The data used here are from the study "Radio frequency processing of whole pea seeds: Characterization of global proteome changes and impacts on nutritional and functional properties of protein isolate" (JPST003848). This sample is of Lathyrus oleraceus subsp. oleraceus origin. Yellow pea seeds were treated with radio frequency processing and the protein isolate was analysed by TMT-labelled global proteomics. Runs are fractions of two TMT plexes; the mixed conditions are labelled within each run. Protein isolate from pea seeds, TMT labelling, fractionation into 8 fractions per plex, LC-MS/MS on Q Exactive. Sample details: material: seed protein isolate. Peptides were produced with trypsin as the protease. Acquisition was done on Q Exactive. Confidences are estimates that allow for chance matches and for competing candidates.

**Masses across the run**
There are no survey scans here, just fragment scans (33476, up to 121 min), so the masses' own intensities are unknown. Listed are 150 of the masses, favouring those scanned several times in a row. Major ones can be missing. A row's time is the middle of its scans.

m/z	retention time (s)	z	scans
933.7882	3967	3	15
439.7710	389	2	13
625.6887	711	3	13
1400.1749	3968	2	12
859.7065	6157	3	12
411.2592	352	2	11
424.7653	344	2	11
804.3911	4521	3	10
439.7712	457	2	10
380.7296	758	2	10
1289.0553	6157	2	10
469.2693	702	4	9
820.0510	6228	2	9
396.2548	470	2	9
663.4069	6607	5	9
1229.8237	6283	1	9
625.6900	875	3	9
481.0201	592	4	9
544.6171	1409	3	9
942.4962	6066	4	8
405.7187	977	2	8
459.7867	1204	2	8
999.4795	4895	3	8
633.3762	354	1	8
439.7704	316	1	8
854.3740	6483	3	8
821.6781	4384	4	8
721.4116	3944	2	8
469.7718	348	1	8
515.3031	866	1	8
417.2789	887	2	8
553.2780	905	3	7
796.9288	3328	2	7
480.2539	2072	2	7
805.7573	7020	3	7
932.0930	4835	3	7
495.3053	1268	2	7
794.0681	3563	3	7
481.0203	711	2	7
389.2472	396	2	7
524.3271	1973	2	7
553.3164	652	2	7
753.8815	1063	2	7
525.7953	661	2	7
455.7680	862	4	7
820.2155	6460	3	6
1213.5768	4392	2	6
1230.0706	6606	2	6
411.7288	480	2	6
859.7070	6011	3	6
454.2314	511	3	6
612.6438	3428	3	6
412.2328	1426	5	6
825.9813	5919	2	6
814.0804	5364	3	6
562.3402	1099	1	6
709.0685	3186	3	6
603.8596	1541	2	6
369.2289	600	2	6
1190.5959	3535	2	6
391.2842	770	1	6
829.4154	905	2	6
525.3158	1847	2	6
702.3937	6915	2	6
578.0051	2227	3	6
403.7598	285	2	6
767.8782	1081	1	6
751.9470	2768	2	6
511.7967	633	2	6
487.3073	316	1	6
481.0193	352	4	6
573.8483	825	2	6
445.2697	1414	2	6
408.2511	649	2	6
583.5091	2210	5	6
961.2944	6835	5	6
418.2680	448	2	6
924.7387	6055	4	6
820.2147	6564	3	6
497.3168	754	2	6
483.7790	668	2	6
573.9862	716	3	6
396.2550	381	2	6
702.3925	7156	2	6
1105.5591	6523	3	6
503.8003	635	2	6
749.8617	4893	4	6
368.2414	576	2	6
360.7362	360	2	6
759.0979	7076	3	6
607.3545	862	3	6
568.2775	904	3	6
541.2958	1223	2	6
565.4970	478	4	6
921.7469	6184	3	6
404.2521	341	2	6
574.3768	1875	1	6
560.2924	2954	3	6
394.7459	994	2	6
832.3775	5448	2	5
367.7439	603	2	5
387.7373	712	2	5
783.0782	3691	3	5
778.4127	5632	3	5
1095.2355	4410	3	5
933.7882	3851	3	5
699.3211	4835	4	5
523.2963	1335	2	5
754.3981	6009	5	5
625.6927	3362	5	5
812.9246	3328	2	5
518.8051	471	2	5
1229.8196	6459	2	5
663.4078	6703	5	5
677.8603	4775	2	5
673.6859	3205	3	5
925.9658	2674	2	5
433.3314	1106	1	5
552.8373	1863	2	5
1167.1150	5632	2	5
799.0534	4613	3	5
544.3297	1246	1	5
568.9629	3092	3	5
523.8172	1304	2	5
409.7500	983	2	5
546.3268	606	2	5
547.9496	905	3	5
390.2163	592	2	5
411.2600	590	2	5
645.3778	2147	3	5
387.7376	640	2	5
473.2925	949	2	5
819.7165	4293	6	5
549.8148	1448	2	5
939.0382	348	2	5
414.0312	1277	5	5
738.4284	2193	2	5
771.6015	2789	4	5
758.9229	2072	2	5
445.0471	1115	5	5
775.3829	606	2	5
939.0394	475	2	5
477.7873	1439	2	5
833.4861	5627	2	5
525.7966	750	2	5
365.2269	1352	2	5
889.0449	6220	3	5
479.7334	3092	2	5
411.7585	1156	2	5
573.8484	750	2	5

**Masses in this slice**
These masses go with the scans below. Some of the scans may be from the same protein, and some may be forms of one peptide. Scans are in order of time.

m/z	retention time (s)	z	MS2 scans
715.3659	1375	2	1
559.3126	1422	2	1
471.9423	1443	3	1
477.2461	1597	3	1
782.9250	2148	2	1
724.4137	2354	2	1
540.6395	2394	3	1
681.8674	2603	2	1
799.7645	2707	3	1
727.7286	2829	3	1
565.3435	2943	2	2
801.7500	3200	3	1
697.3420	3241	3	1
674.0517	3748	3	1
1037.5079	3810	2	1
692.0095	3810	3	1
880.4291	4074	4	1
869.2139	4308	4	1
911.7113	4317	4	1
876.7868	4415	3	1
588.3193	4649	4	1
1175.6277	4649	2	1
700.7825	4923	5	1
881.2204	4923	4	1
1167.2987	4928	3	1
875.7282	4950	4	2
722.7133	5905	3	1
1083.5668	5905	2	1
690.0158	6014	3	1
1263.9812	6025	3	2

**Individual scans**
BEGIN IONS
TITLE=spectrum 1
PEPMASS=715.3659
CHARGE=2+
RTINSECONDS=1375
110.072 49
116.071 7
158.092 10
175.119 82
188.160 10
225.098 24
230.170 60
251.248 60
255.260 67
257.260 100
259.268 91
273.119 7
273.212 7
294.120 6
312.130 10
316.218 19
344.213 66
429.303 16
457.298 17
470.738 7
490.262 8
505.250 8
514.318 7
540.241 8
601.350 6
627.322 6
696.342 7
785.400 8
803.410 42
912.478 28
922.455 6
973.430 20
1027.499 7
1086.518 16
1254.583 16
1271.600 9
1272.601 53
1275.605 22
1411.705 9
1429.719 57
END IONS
Assignment: [TMT6plex]-NIGSDSHSLDR 0.99
From: Seed biotin-containing protein SBP65 (SBP65, Q41060)
Fragment ions: y(1) = 175.119 | y(4) = 490.262 | y(5) = 627.322 | y(9) = 973.430 | y(10) = 1086.518 | b(1) = 344.213 | b(2) = 457.298 | b(3) = 514.318 | b(4) = 601.350 | b(6) = 803.410 | b(7) 2+ = 470.738 | b(8) = 1027.499 | y(1)-NH3 = 158.092 | y(2)-NH3 = 273.119 | y(6)-H2O = 696.342 | b(6)-H2O = 785.400 | b(7)-H2O = 922.455 | b(8)-H2O 2+ = 505.250 | a(1) = 316.218 | a(2) = 429.303 | prec = 1429.719 | internal SHS-H2O = 294.120 | internal SHS = 312.130 | immonium H = 110.072 | whole tag = 230.170

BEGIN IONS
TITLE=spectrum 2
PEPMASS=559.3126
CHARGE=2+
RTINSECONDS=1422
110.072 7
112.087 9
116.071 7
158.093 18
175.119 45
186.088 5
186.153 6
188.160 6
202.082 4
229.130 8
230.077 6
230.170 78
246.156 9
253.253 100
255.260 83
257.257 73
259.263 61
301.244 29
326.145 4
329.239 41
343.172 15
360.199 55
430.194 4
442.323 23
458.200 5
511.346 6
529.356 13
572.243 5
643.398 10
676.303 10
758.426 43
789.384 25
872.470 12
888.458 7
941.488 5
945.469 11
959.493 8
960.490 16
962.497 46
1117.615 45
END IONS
Assignment: [TMT6plex]-VLSNDNAR 0.99
From: a variant or close relative of RuBisCO large subunit-binding protein subunit beta, chloroplastic (P08927)
Fragment ions: y(1) = 175.119 | y(2) = 246.156 | y(3) = 360.199 | y(6) = 676.303 | y(7) = 789.384 | b(1) = 329.239 | b(2) = 442.323 | b(3) = 529.356 | b(4) = 643.398 | b(5) = 758.426 | b(6) = 872.470 | y(1)-NH3 = 158.093 | y(2)-NH3 = 229.130 | y(3)-NH3 = 343.172 | y(4)-NH3 = 458.200 | y(5)-NH3 = 572.243 | b(3)-H2O = 511.346 | a(1) = 301.244 | prec = 1117.615 | internal LSND = 430.194 | immonium R-NH3 = 112.087 | whole tag = 230.170

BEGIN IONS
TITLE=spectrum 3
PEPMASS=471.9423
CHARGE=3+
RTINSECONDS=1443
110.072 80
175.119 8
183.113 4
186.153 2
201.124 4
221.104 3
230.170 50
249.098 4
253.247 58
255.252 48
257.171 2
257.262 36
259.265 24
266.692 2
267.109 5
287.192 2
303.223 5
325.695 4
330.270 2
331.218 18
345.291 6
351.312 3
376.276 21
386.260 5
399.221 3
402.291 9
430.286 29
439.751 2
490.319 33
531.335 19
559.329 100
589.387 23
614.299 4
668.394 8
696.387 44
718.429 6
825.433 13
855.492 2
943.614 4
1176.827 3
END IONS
Assignment: [TMT6plex]-TVEHEVNK[TMT6plex] 0.99
From: Adenylosuccinate lyase (KIW84_062847, A0A9D5A6E1)
Fragment ions: y(1) = 376.276 | y(2) = 490.319 | y(3) = 589.387 | y(4) = 718.429 | y(5) = 855.492 | b(1) = 331.218 | b(2) = 430.286 | b(3) = 559.329 | b(4) = 696.387 | b(5) = 825.433 | a(1) = 303.223 | a(2) = 402.291 | a(3) = 531.335 | a(4) = 668.394 | internal EH-H2O = 249.098 | internal EH = 267.109 | immonium H = 110.072 | whole tag = 230.170

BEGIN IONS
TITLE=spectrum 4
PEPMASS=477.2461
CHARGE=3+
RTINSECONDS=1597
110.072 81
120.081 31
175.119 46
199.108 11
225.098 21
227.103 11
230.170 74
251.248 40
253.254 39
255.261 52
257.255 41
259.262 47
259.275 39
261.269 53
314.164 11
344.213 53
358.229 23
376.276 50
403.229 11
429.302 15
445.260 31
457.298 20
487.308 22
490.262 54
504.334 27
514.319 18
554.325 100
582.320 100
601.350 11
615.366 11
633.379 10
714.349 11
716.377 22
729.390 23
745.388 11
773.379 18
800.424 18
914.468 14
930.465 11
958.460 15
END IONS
The same neutral mass as scan 1, in a different charge state, but 4 min later. The peaks in common include that scan's b(1), b(2), b(3), b(4), y(1) and y(4).
Assignment: [TMT6plex]-NIGSDSHSLDR 0.99
From: Seed biotin-containing protein SBP65 (SBP65, Q41060)
Fragment ions: y(1) = 175.119 | y(3) = 403.229 | y(4) = 490.262 | y(5) 2+ = 314.164 | y(6) = 714.349 | b(1) = 344.213 | b(2) = 457.298 | b(3) = 514.319 | b(4) = 601.350 | b(5) = 716.377 | a(2) = 429.302 | immonium H = 110.072 | whole tag = 230.170

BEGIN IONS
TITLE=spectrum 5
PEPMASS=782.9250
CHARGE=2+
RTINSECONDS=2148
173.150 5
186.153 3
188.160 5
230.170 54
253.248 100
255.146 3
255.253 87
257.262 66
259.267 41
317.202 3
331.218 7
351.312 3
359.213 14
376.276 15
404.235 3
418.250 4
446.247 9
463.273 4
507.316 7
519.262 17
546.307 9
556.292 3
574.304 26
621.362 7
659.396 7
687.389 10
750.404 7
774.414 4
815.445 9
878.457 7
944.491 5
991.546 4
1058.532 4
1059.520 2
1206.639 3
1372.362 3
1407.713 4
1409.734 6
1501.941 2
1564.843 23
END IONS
Assignment: [TMT6plex]-ESQIQENMK[TMT6plex] 0.99
From: Probable voltage-gated potassium channel subunit beta (KIW84_061311, A0A9D4W4P0)
Fragment ions: y(1) = 376.276 | y(2) = 507.316 | y(3) = 621.362 | y(4) = 750.404 | y(5) = 878.457 | y(6) = 991.546 | y(8) = 1206.639 | b(1) = 359.213 | b(2) = 446.247 | b(3) = 574.304 | b(4) = 687.389 | b(5) = 815.445 | b(6) = 944.491 | b(7) = 1058.532 | b(3)-H2O = 556.292 | a(1) = 331.218 | a(2) = 418.250 | a(3) = 546.307 | a(4) = 659.396 | prec-NH3 2+ = 774.414 | prec = 1564.843 | whole tag = 230.170

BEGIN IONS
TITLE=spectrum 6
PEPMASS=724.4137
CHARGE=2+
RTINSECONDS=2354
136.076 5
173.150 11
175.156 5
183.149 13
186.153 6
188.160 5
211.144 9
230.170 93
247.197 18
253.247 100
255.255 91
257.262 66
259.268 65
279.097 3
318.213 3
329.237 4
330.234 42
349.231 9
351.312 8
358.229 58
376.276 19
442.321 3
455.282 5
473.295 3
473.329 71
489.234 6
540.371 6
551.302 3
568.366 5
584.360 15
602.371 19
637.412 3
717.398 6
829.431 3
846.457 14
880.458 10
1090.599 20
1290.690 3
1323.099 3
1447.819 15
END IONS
Assignment: [TMT6plex]-QPIYDEPK[TMT6plex] 0.99
From: Uncharacterized protein (KIW84_052546, A0A9D4WMY0)
Fragment ions: y(1) = 376.276 | y(2) = 473.329 | y(3) = 602.371 | y(4) = 717.398 | y(5) = 880.458 | y(7) = 1090.599 | b(1) = 358.229 | b(2) = 455.282 | b(3) = 568.366 | b(5) = 846.457 | y(3)-H2O = 584.360 | b(5)-NH3 = 829.431 | a(1) = 330.234 | a(3) = 540.371 | prec = 1447.819 | internal PIYD = 489.234 | immonium Y = 136.076 | whole tag = 230.170

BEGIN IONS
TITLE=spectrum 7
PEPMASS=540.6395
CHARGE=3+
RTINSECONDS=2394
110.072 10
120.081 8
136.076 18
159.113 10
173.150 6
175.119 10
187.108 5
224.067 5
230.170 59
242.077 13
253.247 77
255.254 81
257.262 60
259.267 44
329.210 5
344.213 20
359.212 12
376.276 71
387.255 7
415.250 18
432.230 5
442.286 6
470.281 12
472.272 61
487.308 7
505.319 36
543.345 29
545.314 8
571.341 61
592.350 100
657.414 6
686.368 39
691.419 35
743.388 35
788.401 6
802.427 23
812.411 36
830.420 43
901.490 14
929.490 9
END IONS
Assignment: [TMT6plex]-NAGVN[Deamidated]GSVVSEK[TMT6plex] 0.99
From: RuBisCO large subunit-binding protein subunit beta, chloroplastic (P08927)
Fragment ions: y(1) = 376.276 | y(2) = 505.319 | y(3) = 592.350 | y(4) = 691.419 | b(1) = 344.213 | b(2) = 415.250 | b(3) = 472.272 | b(4) = 571.341 | b(5) = 686.368 | b(6) = 743.388 | b(7) = 830.420 | b(8) = 929.490 | y(2)-H2O = 487.308 | b(7)-H2O = 812.411 | a(2) = 387.255 | a(4) = 543.345 | a(7) = 802.427 | a(8) = 901.490 | internal SV-CO = 159.113 | internal SV = 187.108 | whole tag = 230.170

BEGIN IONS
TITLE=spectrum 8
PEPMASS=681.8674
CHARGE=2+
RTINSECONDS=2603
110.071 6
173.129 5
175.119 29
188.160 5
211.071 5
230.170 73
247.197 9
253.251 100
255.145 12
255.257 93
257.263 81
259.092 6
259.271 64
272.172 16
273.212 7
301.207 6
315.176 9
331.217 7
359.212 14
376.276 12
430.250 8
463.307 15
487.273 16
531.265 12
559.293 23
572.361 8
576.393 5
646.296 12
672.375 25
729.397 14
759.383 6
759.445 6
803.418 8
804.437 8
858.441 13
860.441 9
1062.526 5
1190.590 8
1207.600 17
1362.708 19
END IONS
Assignment: [TMT6plex]-AEEIMGQSIR 0.99
From: Probable voltage-gated potassium channel subunit beta (KIW84_061311, A0A9D4W4P0)
Fragment ions: y(1) = 175.119 | y(7) = 804.437 | y(9) = 1062.526 | b(1) = 301.207 | b(2) = 430.250 | b(3) = 559.293 | b(4) = 672.375 | b(5) = 803.418 | b(6) = 860.441 | a(1) = 273.212 | whole tag = 230.170

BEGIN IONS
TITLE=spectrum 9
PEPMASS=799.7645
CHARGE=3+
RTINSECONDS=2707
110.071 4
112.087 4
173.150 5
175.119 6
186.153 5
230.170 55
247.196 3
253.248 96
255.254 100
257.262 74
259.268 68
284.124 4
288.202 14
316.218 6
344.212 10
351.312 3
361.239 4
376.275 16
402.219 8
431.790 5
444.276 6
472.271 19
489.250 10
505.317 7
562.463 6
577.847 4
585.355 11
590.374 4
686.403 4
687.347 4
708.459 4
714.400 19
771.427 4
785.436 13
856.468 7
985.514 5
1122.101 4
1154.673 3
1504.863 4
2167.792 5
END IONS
Assignment: [TMT6plex]-NQIEAAEQ[Deamidated]EYEK[TMT6plex]EK[TMT6plex] 0.70 or [TMT6plex]-NQIEAAEQEYEK[TMT6plex]EK[TMT6plex] picked at isotope +1 0.20
Either deamidation, or the instrument picked a heavier isotope.
From: RuBisCO large subunit-binding protein subunit beta, chloroplastic (P08927)
Fragment ions (best match): y(1) = 376.275 | y(2) = 505.317 | y(3) 2+ = 431.790 | y(5) = 1154.673 | y(5) 2+ = 577.847 | b(1) = 344.212 | b(2) = 472.271 | b(3) = 585.355 | b(4) = 714.400 | b(5) = 785.436 | b(6) = 856.468 | b(7) = 985.514 | a(1) = 316.218 | a(2) = 444.276 | a(4) = 686.403 | whole tag = 230.170

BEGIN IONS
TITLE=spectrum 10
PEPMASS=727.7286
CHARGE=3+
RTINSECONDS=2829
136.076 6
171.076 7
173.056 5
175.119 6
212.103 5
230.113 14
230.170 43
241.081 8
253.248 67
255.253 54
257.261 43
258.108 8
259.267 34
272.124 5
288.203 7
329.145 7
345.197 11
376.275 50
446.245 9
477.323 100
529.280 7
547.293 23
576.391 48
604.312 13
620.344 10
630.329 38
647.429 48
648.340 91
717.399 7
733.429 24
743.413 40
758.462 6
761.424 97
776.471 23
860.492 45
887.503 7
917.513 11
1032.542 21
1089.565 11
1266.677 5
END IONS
Assignment: [TMT6plex]-DTTTIVGDGSTQEAVTK[TMT6plex] 0.99
From: a variant or close relative of RuBisCO large subunit-binding protein subunit beta, chloroplastic (P08927)
Fragment ions: y(1) = 376.275 | y(2) = 477.323 | y(3) = 576.391 | y(4) = 647.429 | y(5) = 776.471 | b(1) = 345.197 | b(2) = 446.245 | b(3) = 547.293 | b(4) = 648.340 | b(5) = 761.424 | b(6) = 860.492 | b(7) = 917.513 | b(8) = 1032.542 | b(9) = 1089.565 | y(5)-H2O = 758.462 | y(6)-NH3 = 887.503 | b(3)-H2O = 529.280 | b(4)-H2O = 630.329 | b(5)-H2O = 743.413 | a(4) = 620.344 | a(5) = 733.429 | internal GD = 173.056 | internal TQ-H2O = 212.103 | internal TQ = 230.113 | internal QE = 258.108 | internal VGD = 272.124 | internal QEA = 329.145 | whole tag = 230.170

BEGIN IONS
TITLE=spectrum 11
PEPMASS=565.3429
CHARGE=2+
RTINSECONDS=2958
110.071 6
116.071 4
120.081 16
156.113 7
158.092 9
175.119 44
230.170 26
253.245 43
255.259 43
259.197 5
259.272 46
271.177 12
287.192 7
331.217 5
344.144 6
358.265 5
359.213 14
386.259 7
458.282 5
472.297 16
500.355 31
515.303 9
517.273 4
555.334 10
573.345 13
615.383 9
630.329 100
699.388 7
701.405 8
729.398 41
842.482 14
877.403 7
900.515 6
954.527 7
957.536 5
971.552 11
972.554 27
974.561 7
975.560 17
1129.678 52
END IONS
Assignment: [TMT6plex]-GVEDVILR 0.99
From: Uncharacterized protein (KIW84_072357, A0A9D4ZU88)
Fragment ions: y(1) = 175.119 | y(4) = 500.355 | y(5) = 615.383 | b(1) = 287.192 | b(2) = 386.259 | b(3) = 515.303 | b(4) = 630.329 | b(5) = 729.398 | b(6) = 842.482 | y(1)-NH3 = 158.092 | y(2)-NH3 = 271.177 | a(1) = 259.197 | a(2) = 358.265 | a(5) = 701.405 | prec = 1129.678 | internal VED = 344.144 | whole tag = 230.170

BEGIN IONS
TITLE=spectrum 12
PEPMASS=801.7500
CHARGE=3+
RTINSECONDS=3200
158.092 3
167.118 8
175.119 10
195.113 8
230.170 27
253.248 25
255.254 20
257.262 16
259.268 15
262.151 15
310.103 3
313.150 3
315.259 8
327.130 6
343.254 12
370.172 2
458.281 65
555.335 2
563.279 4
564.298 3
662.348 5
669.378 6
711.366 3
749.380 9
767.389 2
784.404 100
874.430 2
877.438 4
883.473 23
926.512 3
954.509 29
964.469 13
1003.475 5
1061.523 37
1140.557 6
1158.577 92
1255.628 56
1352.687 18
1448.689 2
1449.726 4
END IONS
Assignment: [TMT6plex]-IDPNDVAPPPPPSQSVATESR 0.99
From: Cleavage polyadenylation factor subunit fip1 (KIW84_051560, A0A9D4WMP9)
Fragment ions: y(1) = 175.119 | y(2) = 262.151 | y(5) = 563.279 | y(6) = 662.348 | y(7) = 749.380 | y(8) = 877.438 | y(9) = 964.469 | y(10) = 1061.523 | y(11) = 1158.577 | y(12) = 1255.628 | y(13) = 1352.687 | y(14) = 1449.726 | b(1) = 343.254 | b(2) = 458.281 | b(3) = 555.335 | b(4) = 669.378 | b(5) = 784.404 | b(6) = 883.473 | b(7) = 954.509 | y(1)-NH3 = 158.092 | y(11)-H2O = 1140.557 | a(1) = 315.259 | a(7) = 926.512 | internal PP-CO = 167.118 | internal PP = 195.113 | internal PSQ = 313.150 | internal DPN = 327.130 | whole tag = 230.170

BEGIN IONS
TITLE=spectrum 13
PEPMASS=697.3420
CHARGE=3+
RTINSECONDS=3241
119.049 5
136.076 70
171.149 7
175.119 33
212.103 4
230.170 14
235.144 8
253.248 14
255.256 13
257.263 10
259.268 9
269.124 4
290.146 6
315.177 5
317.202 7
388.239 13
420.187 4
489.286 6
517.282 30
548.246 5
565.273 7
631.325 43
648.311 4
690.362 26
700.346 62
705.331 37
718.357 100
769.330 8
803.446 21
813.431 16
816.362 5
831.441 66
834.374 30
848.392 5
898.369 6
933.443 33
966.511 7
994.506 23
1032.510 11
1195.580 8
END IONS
Assignment: [TMT6plex]-SAENSLYVVEGM[Oxidation]QFDR 0.99
From: RuBisCO large subunit-binding protein subunit beta, chloroplastic (P08927)
Fragment ions: y(1) = 175.119 | y(2) = 290.146 | y(4) = 565.273 | y(6) = 769.330 | y(7) = 898.369 | b(1) = 317.202 | b(2) = 388.239 | b(3) = 517.282 | b(4) = 631.325 | b(5) = 718.357 | b(6) = 831.441 | b(7) = 994.506 | y(3)-NH3 = 420.187 | y(4)-NH3 = 548.246 | y(5)-CH4SO = 648.311 | y(6)-CH4SO = 705.331 | y(7)-CH4SO = 834.374 | y(8)-CH4SO = 933.443 | y(9)-CH4SO = 1032.510 | y(10)-CH4SO = 1195.580 | b(5)-H2O = 700.346 | b(6)-H2O = 813.431 | a(3) = 489.286 | a(5) = 690.362 | a(6) = 803.446 | a(7) = 966.511 | immonium Y = 136.076 | whole tag = 230.170

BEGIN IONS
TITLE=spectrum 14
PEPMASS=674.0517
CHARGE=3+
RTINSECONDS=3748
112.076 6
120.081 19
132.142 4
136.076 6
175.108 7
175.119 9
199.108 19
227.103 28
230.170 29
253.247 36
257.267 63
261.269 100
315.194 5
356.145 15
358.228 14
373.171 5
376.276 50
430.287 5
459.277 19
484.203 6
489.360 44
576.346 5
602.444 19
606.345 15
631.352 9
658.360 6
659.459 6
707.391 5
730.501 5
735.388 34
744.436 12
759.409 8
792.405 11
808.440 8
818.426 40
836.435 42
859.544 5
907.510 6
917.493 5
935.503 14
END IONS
Assignment: [TMT6plex]-QTFETVPEEQLLK[TMT6plex] 0.99
From: Cleavage polyadenylation factor subunit fip1 (KIW84_051560, A0A9D4WMP9)
Fragment ions: y(1) = 376.276 | y(2) = 489.360 | y(3) = 602.444 | y(4) = 730.501 | y(5) = 859.544 | b(1) = 358.228 | b(2) = 459.277 | b(3) = 606.345 | b(4) = 735.388 | b(5) = 836.435 | b(6) = 935.503 | b(5)-H2O = 818.426 | b(6)-H2O = 917.493 | a(4) = 707.391 | a(5) = 808.440 | a(6) = 907.510 | internal PE-CO = 199.108 | internal PE = 227.103 | internal PEE = 356.145 | internal PEEQ = 484.203 | immonium F = 120.081 | whole tag = 230.170

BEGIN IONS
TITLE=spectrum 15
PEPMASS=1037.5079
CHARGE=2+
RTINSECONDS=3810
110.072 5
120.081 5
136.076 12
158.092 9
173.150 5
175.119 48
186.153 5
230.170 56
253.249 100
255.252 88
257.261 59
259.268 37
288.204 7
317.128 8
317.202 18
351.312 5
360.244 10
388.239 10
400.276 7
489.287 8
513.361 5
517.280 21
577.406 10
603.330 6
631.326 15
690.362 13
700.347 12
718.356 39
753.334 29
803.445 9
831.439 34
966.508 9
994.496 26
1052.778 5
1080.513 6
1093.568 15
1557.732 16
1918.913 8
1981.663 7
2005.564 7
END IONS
Compared with scan 13, this peptide measures about 16.00 Da lighter. The peaks in common include that scan's b(1), b(2), b(3), b(4), b(5), b(6), b(7) and y(1). Shifted by that mass: that scan's y(6) to 753.334.
Assignment: [TMT6plex]-SAENSLYVVEGMQFDR 0.99
From: RuBisCO large subunit-binding protein subunit beta, chloroplastic (P08927)
Fragment ions: y(1) = 175.119 | y(6) = 753.334 | y(9) = 1080.513 | y(13) = 1557.732 | b(1) = 317.202 | b(2) = 388.239 | b(3) = 517.280 | b(4) = 631.326 | b(5) = 718.356 | b(6) = 831.439 | b(7) = 994.496 | b(8) = 1093.568 | y(1)-NH3 = 158.092 | b(5)-H2O = 700.347 | a(2) = 360.244 | a(3) = 489.287 | a(4) = 603.330 | a(5) = 690.362 | a(6) = 803.445 | a(7) = 966.508 | internal GMQ = 317.128 | immonium F = 120.081 | immonium Y = 136.076 | whole tag = 230.170

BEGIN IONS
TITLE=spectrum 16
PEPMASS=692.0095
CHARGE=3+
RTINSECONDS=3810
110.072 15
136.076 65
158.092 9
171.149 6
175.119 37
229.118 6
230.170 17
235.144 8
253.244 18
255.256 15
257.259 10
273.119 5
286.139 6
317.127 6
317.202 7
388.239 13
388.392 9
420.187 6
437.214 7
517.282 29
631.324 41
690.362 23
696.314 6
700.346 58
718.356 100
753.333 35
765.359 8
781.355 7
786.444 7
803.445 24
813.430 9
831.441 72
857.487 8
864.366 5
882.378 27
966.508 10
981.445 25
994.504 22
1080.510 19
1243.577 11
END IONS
Same neutral mass as scan 15, at another charge and at about the same time. The peaks in common include scan 15's b(3), b(4), b(5), b(6), b(7), y(1), y(6) and y(9).
Assignment: [TMT6plex]-SAENSLYVVEGMQFDR 0.99
From: RuBisCO large subunit-binding protein subunit beta, chloroplastic (P08927)
Fragment ions: y(1) = 175.119 | y(3) = 437.214 | y(5) = 696.314 | y(6) = 753.333 | y(7) = 882.378 | y(8) = 981.445 | y(9) = 1080.510 | y(10) = 1243.577 | b(1) = 317.202 | b(2) = 388.239 | b(3) = 517.282 | b(4) = 631.324 | b(5) = 718.356 | b(6) = 831.441 | b(7) = 994.504 | y(1)-NH3 = 158.092 | y(2)-NH3 = 273.119 | y(3)-NH3 = 420.187 | y(7)-H2O = 864.366 | b(5)-H2O = 700.346 | b(6)-H2O = 813.430 | a(5) = 690.362 | a(6) = 803.445 | a(7) = 966.508 | internal VE = 229.118 | internal VEG = 286.139 | internal GMQ = 317.127 | immonium Y = 136.076 | whole tag = 230.170

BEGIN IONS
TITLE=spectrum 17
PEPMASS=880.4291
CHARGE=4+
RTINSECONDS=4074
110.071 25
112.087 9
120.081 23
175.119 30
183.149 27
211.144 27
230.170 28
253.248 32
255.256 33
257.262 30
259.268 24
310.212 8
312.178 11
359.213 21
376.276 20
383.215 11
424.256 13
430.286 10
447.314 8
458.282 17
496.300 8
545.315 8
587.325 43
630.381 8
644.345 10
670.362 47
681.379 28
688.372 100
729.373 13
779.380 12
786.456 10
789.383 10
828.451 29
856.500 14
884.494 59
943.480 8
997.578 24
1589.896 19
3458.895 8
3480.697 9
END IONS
Assignment: [TMT6plex]-EVETPVLPLVNVNHEDDDSEDDFGQLAHR 0.90
From: Uncharacterized protein (KIW84_052546, A0A9D4WMY0)
Fragment ions: y(1) = 175.119 | y(2) = 312.178 | y(3) = 383.215 | y(4) = 496.300 | y(6) = 681.379 | y(7) = 828.451 | y(8) = 943.480 | b(1) = 359.213 | b(2) = 458.282 | b(3) = 587.325 | b(4) = 688.372 | b(6) = 884.494 | b(7) = 997.578 | b(4)-H2O = 670.362 | a(2) = 430.286 | a(6) = 856.500 | internal LP-CO = 183.149 | internal LP = 211.144 | internal PVL = 310.212 | internal PLVN = 424.256 | immonium H = 110.071 | immonium R-NH3 = 112.087 | immonium F = 120.081 | whole tag = 230.170

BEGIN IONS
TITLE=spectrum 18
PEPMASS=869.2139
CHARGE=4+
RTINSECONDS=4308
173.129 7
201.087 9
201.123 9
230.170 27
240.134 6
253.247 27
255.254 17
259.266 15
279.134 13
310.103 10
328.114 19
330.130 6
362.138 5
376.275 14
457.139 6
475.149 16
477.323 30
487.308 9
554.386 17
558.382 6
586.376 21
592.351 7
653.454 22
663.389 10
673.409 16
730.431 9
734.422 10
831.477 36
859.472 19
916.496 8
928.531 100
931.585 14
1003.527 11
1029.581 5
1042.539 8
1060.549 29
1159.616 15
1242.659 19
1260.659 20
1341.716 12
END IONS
Assignment: [TMT6plex]-LSGVSGEGSGVTVESSLVAEEAVATPPAADTK[TMT6plex] 0.99
From: a variant or close relative of Translation elongation factor EF1B beta/delta subunit guanine nucleotide exchange domain-containing protein (KIW84_040318, A0A9D4X5T2)
Fragment ions: y(1) = 376.275 | y(2) = 477.323 | y(3) = 592.351 | y(4) = 663.389 | y(5) = 734.422 | y(6) = 831.477 | y(7) = 928.531 | y(8) = 1029.581 | b(3) = 487.308 | b(4) = 586.376 | b(5) = 673.409 | b(6) = 730.431 | b(7) = 859.472 | b(8) = 916.496 | b(9) = 1003.527 | b(10) = 1060.549 | b(11) = 1159.616 | b(12) = 1260.659 | b(10)-H2O = 1042.539 | b(12)-H2O = 1242.659 | b(13)-H2O = 1341.716 | a(4) = 558.382 | internal VT-CO = 173.129 | internal AE = 201.087 | internal VT = 201.123 | internal PAA = 240.134 | internal AEE = 330.130 | whole tag = 230.170

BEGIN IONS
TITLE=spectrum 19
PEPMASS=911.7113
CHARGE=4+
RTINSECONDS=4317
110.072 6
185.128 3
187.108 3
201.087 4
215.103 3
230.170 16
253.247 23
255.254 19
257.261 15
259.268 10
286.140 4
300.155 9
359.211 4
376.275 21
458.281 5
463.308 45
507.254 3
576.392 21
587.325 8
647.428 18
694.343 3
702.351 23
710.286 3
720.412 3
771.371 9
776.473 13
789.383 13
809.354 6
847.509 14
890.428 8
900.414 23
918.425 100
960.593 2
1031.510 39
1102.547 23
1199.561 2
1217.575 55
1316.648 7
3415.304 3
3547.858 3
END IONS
Assignment: [TMT6plex]-EVEDSELADVAAVSAGNNHEVGNM[Oxidation]IAEALSK[TMT6plex] 0.99
From: RuBisCO large subunit-binding protein subunit beta, chloroplastic (P08927)
Fragment ions: y(1) = 376.275 | y(2) = 463.308 | y(3) = 576.392 | y(4) = 647.428 | y(5) = 776.473 | y(6) = 847.509 | y(7) = 960.593 | b(1) = 359.211 | b(2) = 458.281 | b(3) = 587.325 | b(4) = 702.351 | b(5) = 789.383 | b(6) = 918.425 | b(7) = 1031.510 | b(8) = 1102.547 | b(9) = 1217.575 | b(10) = 1316.648 | b(5)-H2O = 771.371 | b(6)-H2O = 900.414 | b(9)-H2O = 1199.561 | a(6) = 890.428 | internal LA = 185.128 | internal VS = 187.108 | internal AE = 201.087 | internal DV = 215.103 | internal ADV = 286.140 | internal LAD = 300.155 | immonium H = 110.072 | whole tag = 230.170

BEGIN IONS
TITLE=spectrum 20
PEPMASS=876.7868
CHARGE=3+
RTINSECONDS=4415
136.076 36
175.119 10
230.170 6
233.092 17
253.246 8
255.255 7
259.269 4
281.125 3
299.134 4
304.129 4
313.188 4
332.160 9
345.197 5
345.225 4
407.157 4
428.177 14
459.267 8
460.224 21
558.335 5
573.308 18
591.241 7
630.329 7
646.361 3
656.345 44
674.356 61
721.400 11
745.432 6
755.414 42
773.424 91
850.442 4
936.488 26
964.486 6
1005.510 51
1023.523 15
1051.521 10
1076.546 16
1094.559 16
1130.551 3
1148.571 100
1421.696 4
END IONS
Assignment: [TMT6plex]-DDITVYSALSSVPSNEYVNVAR 0.99
From: Translation elongation factor EF1B beta/delta subunit guanine nucleotide exchange domain-containing protein (KIW84_040318, A0A9D4X5T2)
Fragment ions: y(1) = 175.119 | y(3) = 345.225 | y(4) = 459.267 | y(5) = 558.335 | y(6) = 721.400 | y(7) = 850.442 | y(8) = 964.486 | y(9) = 1051.521 | y(10) = 1148.571 | y(13) = 1421.696 | b(1) = 345.197 | b(2) = 460.224 | b(3) = 573.308 | b(4) = 674.356 | b(5) = 773.424 | b(6) = 936.488 | b(7) = 1023.523 | b(8) = 1094.559 | y(10)-H2O = 1130.551 | b(4)-H2O = 656.345 | b(5)-H2O = 755.414 | b(7)-H2O = 1005.510 | b(8)-H2O = 1076.546 | a(4) = 646.361 | a(5) = 745.432 | internal PSN-H2O = 281.125 | internal PSN = 299.134 | internal VNV = 313.188 | internal NEY = 407.157 | internal PSNE = 428.177 | internal PSNEY = 591.241 | immonium Y = 136.076 | whole tag = 230.170

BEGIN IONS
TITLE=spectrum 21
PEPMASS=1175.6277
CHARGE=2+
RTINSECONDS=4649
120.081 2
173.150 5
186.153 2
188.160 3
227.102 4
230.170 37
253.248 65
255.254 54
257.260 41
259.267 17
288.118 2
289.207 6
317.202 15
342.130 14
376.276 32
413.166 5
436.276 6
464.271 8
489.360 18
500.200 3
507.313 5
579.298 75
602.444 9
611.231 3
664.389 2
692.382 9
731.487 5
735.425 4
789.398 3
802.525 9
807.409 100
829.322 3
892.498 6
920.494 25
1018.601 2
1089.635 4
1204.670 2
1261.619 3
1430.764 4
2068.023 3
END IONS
Assignment: [TMT6plex]-SFDIDLPEDASEAEIIK[TMT6plex] 0.99
From: 5,10-methylenetetrahydrofolate dehydrogenase-5,10-methenyltetrahydrofolate cyclohydrolase (Q9ZTV0)
Fragment ions: y(1) = 376.276 | y(2) = 489.360 | y(3) = 602.444 | y(4) = 731.487 | y(5) = 802.525 | y(7) = 1018.601 | y(8) = 1089.635 | y(9) = 1204.670 | y(11) = 1430.764 | b(1) = 317.202 | b(2) = 464.271 | b(3) = 579.298 | b(4) = 692.382 | b(5) = 807.409 | b(6) = 920.494 | b(9) = 1261.619 | b(5)-H2O = 789.398 | a(1) = 289.207 | a(2) = 436.276 | a(4) = 664.389 | a(6) = 892.498 | internal PE = 227.102 | internal ASE = 288.118 | internal PED = 342.130 | internal PEDA = 413.166 | internal PEDAS = 500.200 | immonium F = 120.081 | whole tag = 230.170

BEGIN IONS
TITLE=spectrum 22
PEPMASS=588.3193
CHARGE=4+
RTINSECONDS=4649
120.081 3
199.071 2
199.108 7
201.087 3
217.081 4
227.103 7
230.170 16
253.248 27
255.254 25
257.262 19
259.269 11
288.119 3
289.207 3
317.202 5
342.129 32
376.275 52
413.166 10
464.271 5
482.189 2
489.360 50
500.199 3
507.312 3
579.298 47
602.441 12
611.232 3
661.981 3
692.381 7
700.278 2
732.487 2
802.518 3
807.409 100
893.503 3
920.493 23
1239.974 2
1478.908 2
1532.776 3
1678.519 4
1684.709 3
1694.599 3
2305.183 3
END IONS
The same neutral mass as scan 21, at another charge and at about the same time. Recurring here: scan 21's b(3), b(4), b(5), b(6), y(1), y(2), y(3) and y(5).
Assignment: [TMT6plex]-SFDIDLPEDASEAEIIK[TMT6plex] 0.99
From: 5,10-methylenetetrahydrofolate dehydrogenase-5,10-methenyltetrahydrofolate cyclohydrolase (Q9ZTV0)
Fragment ions: y(1) = 376.275 | y(2) = 489.360 | y(3) = 602.441 | y(5) = 802.518 | b(1) = 317.202 | b(2) = 464.271 | b(3) = 579.298 | b(4) = 692.381 | b(5) = 807.409 | b(6) = 920.493 | a(1) = 289.207 | internal SE-H2O = 199.071 | internal PE-CO = 199.108 | internal EA = 201.087 | internal SE = 217.081 | internal PE = 227.103 | internal ASE = 288.119 | internal PED = 342.129 | internal PEDA = 413.166 | internal PEDAS = 500.199 | immonium F = 120.081 | whole tag = 230.170

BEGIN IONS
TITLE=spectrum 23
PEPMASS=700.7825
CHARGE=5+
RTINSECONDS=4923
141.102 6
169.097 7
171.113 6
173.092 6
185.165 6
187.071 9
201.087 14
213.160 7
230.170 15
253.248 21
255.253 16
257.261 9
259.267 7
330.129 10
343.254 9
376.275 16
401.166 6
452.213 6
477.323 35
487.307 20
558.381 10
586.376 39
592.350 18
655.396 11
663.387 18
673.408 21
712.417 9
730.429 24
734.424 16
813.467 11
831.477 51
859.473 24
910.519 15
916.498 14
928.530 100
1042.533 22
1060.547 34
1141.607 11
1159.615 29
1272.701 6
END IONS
Assignment: [TMT6plex]-ISGVSGEGSGVIVESSLVAEEAIATPPAADTK[TMT6plex] 0.99
From: Translation elongation factor EF1B beta/delta subunit guanine nucleotide exchange domain-containing protein (KIW84_040318, A0A9D4X5T2)
Fragment ions: y(1) = 376.275 | y(2) = 477.323 | y(3) = 592.350 | y(4) = 663.387 | y(5) = 734.424 | y(6) = 831.477 | y(7) = 928.530 | b(1) = 343.254 | b(3) = 487.307 | b(4) = 586.376 | b(5) = 673.408 | b(6) = 730.429 | b(7) = 859.473 | b(8) = 916.498 | b(10) = 1060.547 | b(11) = 1159.615 | b(12) = 1272.701 | y(6)-H2O = 813.467 | y(7)-H2O = 910.519 | b(5)-H2O = 655.396 | b(6)-H2O = 712.417 | b(10)-H2O = 1042.533 | b(11)-H2O = 1141.607 | a(4) = 558.381 | internal PA-CO = 141.102 | internal PA = 169.097 | internal VA = 171.113 | internal AT = 173.092 | internal VI-CO = 185.165 | internal GE = 187.071 | internal AE = 201.087 | internal VI = 213.160 | internal AEE = 330.129 | internal AEEA = 401.166 | internal PPAAD = 452.213 | whole tag = 230.170

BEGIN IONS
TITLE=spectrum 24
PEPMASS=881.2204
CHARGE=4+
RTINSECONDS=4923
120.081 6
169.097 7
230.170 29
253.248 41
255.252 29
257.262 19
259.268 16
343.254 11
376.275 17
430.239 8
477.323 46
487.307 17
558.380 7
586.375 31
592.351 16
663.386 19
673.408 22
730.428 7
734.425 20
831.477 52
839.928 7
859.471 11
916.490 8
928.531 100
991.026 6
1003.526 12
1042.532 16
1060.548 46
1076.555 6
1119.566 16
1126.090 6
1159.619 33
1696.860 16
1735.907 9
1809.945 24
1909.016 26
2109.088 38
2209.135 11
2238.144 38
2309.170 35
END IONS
Relative to scan 23, this peptide measures about 21.98 Da heavier. Shared peaks include that scan's b(11), y(1), y(2), y(3), y(4), y(5), y(6) and y(7).
Assignment: [TMT6plex]-ISGVSGEGSGVIVESSLVAEEAIATPPAADTK[TMT6plex] and a sodium ion in place of a proton (+21.982 Da), position not fixed by the fragments 0.90
From: Translation elongation factor EF1B beta/delta subunit guanine nucleotide exchange domain-containing protein (KIW84_040318, A0A9D4X5T2)
Fragment ions: y(1) = 376.275 | y(2) = 477.323 | y(3) = 592.351 | y(4) = 663.386 | y(5) = 734.425 | y(6) = 831.477 | y(7) = 928.531 | b(1) = 343.254 | b(3) = 487.307 | b(4) = 586.375 | b(5) = 673.408 | b(6) = 730.428 | b(7) = 859.471 | b(8) = 916.490 | b(9) = 1003.526 | b(10) = 1060.548 | b(11) = 1159.619 | b(16) = 1696.860 | b(17) = 1809.945 | b(18) = 1909.016 | b(20) = 2109.088 | b(21) = 2238.144 | b(22) = 2309.170 | b(10)-H2O = 1042.532 | a(4) = 558.380 | internal PA = 169.097 | whole tag = 230.170

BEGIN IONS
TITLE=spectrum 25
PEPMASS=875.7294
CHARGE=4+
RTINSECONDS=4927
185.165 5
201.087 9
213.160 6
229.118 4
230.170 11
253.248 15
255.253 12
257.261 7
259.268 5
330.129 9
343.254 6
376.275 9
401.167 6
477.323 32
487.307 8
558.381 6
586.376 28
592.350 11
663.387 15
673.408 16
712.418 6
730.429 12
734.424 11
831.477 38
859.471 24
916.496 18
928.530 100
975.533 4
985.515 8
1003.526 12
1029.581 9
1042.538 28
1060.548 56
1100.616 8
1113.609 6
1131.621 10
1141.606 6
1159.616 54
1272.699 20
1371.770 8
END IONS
Same neutral mass as scan 23, in a different charge state and at about the same time. Shared peaks include scan 23's b(12), y(1), y(2), y(3), y(4), y(5), y(6) and y(7).
Assignment: [TMT6plex]-ISGVSGEGSGVIVESSLVAEEAIATPPAADTK[TMT6plex] 0.99
From: Translation elongation factor EF1B beta/delta subunit guanine nucleotide exchange domain-containing protein (KIW84_040318, A0A9D4X5T2)
Fragment ions: y(1) = 376.275 | y(2) = 477.323 | y(3) = 592.350 | y(4) = 663.387 | y(5) = 734.424 | y(6) = 831.477 | y(7) = 928.530 | y(8) = 1029.581 | y(9) = 1100.616 | b(1) = 343.254 | b(3) = 487.307 | b(4) = 586.376 | b(5) = 673.408 | b(6) = 730.429 | b(7) = 859.471 | b(8) = 916.496 | b(9) = 1003.526 | b(10) = 1060.548 | b(11) = 1159.616 | b(12) = 1272.699 | b(13) = 1371.770 | b(6)-H2O = 712.418 | b(9)-H2O = 985.515 | b(10)-H2O = 1042.538 | b(11)-H2O = 1141.606 | a(4) = 558.381 | a(9) = 975.533 | a(11) = 1131.621 | internal VI-CO = 185.165 | internal AE = 201.087 | internal VI = 213.160 | internal VE = 229.118 | internal AEE = 330.129 | internal AEEA = 401.167 | whole tag = 230.170

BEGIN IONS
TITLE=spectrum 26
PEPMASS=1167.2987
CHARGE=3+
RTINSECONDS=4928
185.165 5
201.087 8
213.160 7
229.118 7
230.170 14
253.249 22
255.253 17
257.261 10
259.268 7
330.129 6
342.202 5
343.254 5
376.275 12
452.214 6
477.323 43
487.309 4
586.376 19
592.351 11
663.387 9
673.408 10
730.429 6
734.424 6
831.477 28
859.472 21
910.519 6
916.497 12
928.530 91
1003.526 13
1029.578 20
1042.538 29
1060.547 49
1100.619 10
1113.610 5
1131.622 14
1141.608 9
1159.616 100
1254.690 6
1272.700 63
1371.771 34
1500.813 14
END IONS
The same neutral mass as scan 23, in a different charge state and at about the same time. Recurring here: scan 23's b(12), y(1), y(2), y(3), y(4), y(5), y(6) and y(7).
Assignment: [TMT6plex]-ISGVSGEGSGVIVESSLVAEEAIATPPAADTK[TMT6plex] 0.99
From: Translation elongation factor EF1B beta/delta subunit guanine nucleotide exchange domain-containing protein (KIW84_040318, A0A9D4X5T2)
Fragment ions: y(1) = 376.275 | y(2) = 477.323 | y(3) = 592.351 | y(4) = 663.387 | y(5) = 734.424 | y(6) = 831.477 | y(7) = 928.530 | y(8) = 1029.578 | y(9) = 1100.619 | b(1) = 343.254 | b(3) = 487.309 | b(4) = 586.376 | b(5) = 673.408 | b(6) = 730.429 | b(7) = 859.472 | b(8) = 916.497 | b(9) = 1003.526 | b(10) = 1060.547 | b(11) = 1159.616 | b(12) = 1272.700 | b(13) = 1371.771 | b(14) = 1500.813 | y(7)-H2O = 910.519 | b(10)-H2O = 1042.538 | b(11)-H2O = 1141.608 | b(12)-H2O = 1254.690 | a(11) = 1131.622 | internal VI-CO = 185.165 | internal AE = 201.087 | internal VI = 213.160 | internal VE = 229.118 | internal AEE = 330.129 | internal IVE = 342.202 | internal PPAAD = 452.214 | whole tag = 230.170

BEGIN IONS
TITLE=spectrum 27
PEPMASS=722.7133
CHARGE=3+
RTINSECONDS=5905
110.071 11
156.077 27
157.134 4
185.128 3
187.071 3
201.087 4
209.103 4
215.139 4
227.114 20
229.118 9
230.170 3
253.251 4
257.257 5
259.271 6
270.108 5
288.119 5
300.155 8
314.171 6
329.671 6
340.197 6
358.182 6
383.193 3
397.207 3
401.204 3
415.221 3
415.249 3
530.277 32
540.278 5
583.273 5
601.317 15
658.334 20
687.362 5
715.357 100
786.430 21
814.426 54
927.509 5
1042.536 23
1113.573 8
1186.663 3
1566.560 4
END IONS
Assignment: [TMT6plex]-GQDAGGVLDAIGETIAEIAH 0.99
From: Seed biotin-containing protein SBP65 (SBP65, Q41060)
Fragment ions: y(1) = 156.077 | y(2) = 227.114 | y(3) = 340.197 | y(5) = 540.278 | b(2) = 415.249 | b(3) = 530.277 | b(4) = 601.317 | b(5) = 658.334 | b(6) = 715.357 | b(7) = 814.426 | b(8) = 927.509 | b(9) = 1042.536 | b(10) = 1113.573 | y(2)-H2O = 209.103 | a(6) = 687.362 | a(7) = 786.430 | internal AI-CO = 157.134 | internal AI = 185.128 | internal DA = 187.071 | internal AE = 201.087 | internal TI = 215.139 | internal LD = 229.118 | internal GET-H2O = 270.108 | internal GET = 288.119 | internal LDA = 300.155 | internal IAE = 314.171 | internal IGET = 401.204 | internal ETIA = 415.221 | immonium H = 110.071 | whole tag = 230.170

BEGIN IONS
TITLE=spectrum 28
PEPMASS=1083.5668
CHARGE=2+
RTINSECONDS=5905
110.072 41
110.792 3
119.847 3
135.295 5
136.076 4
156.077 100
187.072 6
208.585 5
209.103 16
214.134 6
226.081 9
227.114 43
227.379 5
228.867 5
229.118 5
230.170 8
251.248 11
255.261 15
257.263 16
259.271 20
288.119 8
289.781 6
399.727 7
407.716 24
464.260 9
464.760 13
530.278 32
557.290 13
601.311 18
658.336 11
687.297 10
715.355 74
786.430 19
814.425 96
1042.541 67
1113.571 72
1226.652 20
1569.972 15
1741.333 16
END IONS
Same neutral mass as scan 27, in a different charge state and at about the same time. Shared peaks include that scan's b(4), b(5), b(6), b(7), b(9), b(10), y(1) and y(2).
Assignment: [TMT6plex]-GQDAGGVLDAIGETIAEIAH 0.99
From: Seed biotin-containing protein SBP65 (SBP65, Q41060)
Fragment ions: y(1) = 156.077 | y(2) = 227.114 | b(3) = 530.278 | b(4) = 601.311 | b(5) = 658.336 | b(6) = 715.355 | b(7) = 814.425 | b(9) = 1042.541 | b(10) = 1113.571 | b(11) = 1226.652 | y(2)-H2O = 209.103 | a(7) = 786.430 | internal DA = 187.072 | internal LD = 229.118 | internal GET = 288.119 | immonium H = 110.072 | whole tag = 230.170

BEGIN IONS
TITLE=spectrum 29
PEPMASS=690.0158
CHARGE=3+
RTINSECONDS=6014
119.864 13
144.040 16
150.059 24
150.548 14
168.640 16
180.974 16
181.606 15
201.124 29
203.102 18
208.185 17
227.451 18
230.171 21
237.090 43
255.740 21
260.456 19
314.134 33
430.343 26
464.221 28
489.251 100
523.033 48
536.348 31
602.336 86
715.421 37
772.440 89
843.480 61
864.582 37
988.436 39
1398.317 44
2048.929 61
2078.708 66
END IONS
Assignment: [TMT6plex]-GSDILGAVTETVSDIGSSM 0.90
From: Seed biotin-containing protein SBP65 (SBP65, Q41060)
Fragment ions: y(1) = 150.059 | y(2) = 237.090 | b(3) = 489.251 | b(4) = 602.336 | b(5) = 715.421 | b(6) = 772.440 | b(7) = 843.480 | internal VT = 201.124 | whole tag = 230.171

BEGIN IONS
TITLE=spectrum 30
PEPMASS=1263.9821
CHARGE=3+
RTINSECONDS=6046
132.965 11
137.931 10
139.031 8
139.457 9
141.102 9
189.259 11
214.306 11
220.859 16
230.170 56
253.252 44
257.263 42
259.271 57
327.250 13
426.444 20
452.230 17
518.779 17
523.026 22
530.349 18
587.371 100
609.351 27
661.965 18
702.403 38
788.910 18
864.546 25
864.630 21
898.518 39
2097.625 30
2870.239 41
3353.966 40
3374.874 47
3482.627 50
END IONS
Assignment: unassigned

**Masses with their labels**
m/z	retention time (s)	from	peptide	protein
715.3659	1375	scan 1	[TMT6plex]-NIGSDSHSLDR	SBP65
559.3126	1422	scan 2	[TMT6plex]-VLSNDNAR	a variant or close relative of RuBisCO large subunit-binding protein subunit beta, chloroplastic (P08927)
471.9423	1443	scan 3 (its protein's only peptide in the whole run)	[TMT6plex]-TVEHEVNK[TMT6plex]	Adenylosuccinate lyase (A0A9D5A6E1) (rests on one peptide)
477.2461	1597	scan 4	[TMT6plex]-NIGSDSHSLDR	SBP65
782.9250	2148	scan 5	[TMT6plex]-ESQIQENMK[TMT6plex]	Probable voltage-gated potassium channel subunit beta (A0A9D4W4P0)
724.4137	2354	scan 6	[TMT6plex]-QPIYDEPK[TMT6plex]	Uncharacterized protein (A0A9D4WMY0)
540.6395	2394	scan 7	[TMT6plex]-NAGVN[Deamidated]GSVVSEK[TMT6plex]	RuBisCO large subunit-binding protein subunit beta, chloroplastic (P08927)
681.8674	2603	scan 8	[TMT6plex]-AEEIMGQSIR	Probable voltage-gated potassium channel subunit beta (A0A9D4W4P0)
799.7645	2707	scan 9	[TMT6plex]-NQIEAAEQ[Deamidated]EYEK[TMT6plex]EK[TMT6plex] (uncertain)	RuBisCO large subunit-binding protein subunit beta, chloroplastic (P08927)
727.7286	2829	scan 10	[TMT6plex]-DTTTIVGDGSTQEAVTK[TMT6plex]	a variant or close relative of RuBisCO large subunit-binding protein subunit beta, chloroplastic (P08927)
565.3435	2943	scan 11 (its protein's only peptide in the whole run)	[TMT6plex]-GVEDVILR	Uncharacterized protein (A0A9D4ZU88) (rests on one peptide)
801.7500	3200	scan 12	[TMT6plex]-IDPNDVAPPPPPSQSVATESR	Cleavage polyadenylation factor subunit fip1 (A0A9D4WMP9)
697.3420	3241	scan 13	[TMT6plex]-SAENSLYVVEGM[Oxidation]QFDR	RuBisCO large subunit-binding protein subunit beta, chloroplastic (P08927)
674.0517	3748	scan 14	[TMT6plex]-QTFETVPEEQLLK[TMT6plex]	Cleavage polyadenylation factor subunit fip1 (A0A9D4WMP9)
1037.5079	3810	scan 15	[TMT6plex]-SAENSLYVVEGMQFDR	RuBisCO large subunit-binding protein subunit beta, chloroplastic (P08927)
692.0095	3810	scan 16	[TMT6plex]-SAENSLYVVEGMQFDR	RuBisCO large subunit-binding protein subunit beta, chloroplastic (P08927)
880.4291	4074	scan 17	[TMT6plex]-EVETPVLPLVNVNHEDDDSEDDFGQLAHR	Uncharacterized protein (A0A9D4WMY0)
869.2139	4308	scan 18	[TMT6plex]-LSGVSGEGSGVTVESSLVAEEAVATPPAADTK[TMT6plex]	a variant or close relative of Translation elongation factor EF1B beta/delta subunit guanine nucleotide exchange domain-containing protein (A0A9D4X5T2)
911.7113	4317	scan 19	[TMT6plex]-EVEDSELADVAAVSAGNNHEVGNM[Oxidation]IAEALSK[TMT6plex]	RuBisCO large subunit-binding protein subunit beta, chloroplastic (P08927)
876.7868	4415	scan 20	[TMT6plex]-DDITVYSALSSVPSNEYVNVAR	Translation elongation factor EF1B beta/delta subunit guanine nucleotide exchange domain-containing protein (A0A9D4X5T2)
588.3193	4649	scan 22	[TMT6plex]-SFDIDLPEDASEAEIIK[TMT6plex]	5,10-methylenetetrahydrofolate dehydrogenase-5,10-methenyltetrahydrofolate cyclohydrolase (Q9ZTV0)
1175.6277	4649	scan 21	[TMT6plex]-SFDIDLPEDASEAEIIK[TMT6plex]	5,10-methylenetetrahydrofolate dehydrogenase-5,10-methenyltetrahydrofolate cyclohydrolase (Q9ZTV0)
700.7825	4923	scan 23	[TMT6plex]-ISGVSGEGSGVIVESSLVAEEAIATPPAADTK[TMT6plex]	Translation elongation factor EF1B beta/delta subunit guanine nucleotide exchange domain-containing protein (A0A9D4X5T2)
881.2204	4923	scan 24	[TMT6plex]-ISGVSGEGSGVIVESSLVAEEAIATPPAADTK[TMT6plex] and a sodium ion in place of a proton (+21.982 Da), position not fixed by the fragments	Translation elongation factor EF1B beta/delta subunit guanine nucleotide exchange domain-containing protein (A0A9D4X5T2)
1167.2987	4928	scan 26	[TMT6plex]-ISGVSGEGSGVIVESSLVAEEAIATPPAADTK[TMT6plex]	Translation elongation factor EF1B beta/delta subunit guanine nucleotide exchange domain-containing protein (A0A9D4X5T2)
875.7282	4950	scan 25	[TMT6plex]-ISGVSGEGSGVIVESSLVAEEAIATPPAADTK[TMT6plex]	Translation elongation factor EF1B beta/delta subunit guanine nucleotide exchange domain-containing protein (A0A9D4X5T2)
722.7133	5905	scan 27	[TMT6plex]-GQDAGGVLDAIGETIAEIAH	SBP65
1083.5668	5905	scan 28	[TMT6plex]-GQDAGGVLDAIGETIAEIAH	SBP65
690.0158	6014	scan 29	[TMT6plex]-GSDILGAVTETVSDIGSSM	SBP65
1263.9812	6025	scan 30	unknown	-

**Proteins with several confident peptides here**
- Scans 1, 4, 27, 28 and 29: 3 peptides of Seed biotin-containing protein SBP65 (SBP65, Q41060). These scans cover residues 447-465, 488-507 and 527-537 of its 551 residues.
- Scans 2, 7, 9, 10, 13, 15, 16 and 19: 6 peptides of RuBisCO large subunit-binding protein subunit beta, chloroplastic (P08927) or of its close relatives.
- Scans 5 and 8: 2 peptides of Probable voltage-gated potassium channel subunit beta (KIW84_061311, A0A9D4W4P0). These scans cover residues 59-68 and 289-297 of its 328 residues.
- Scans 6 and 17: 2 peptides of Uncharacterized protein (KIW84_052546, A0A9D4WMY0). These scans cover residues 275-303 and 404-411 of its 508 residues.
- Scans 12 and 14: 2 peptides of Cleavage polyadenylation factor subunit fip1 (KIW84_051560, A0A9D4WMP9). These scans cover residues 28-48 and 143-155 of its 258 residues.
- Scans 18, 20, 23, 24, 25 and 26: 3 peptides of Translation elongation factor EF1B beta/delta subunit guanine nucleotide exchange domain-containing protein (KIW84_040318, A0A9D4X5T2) or of its close relatives.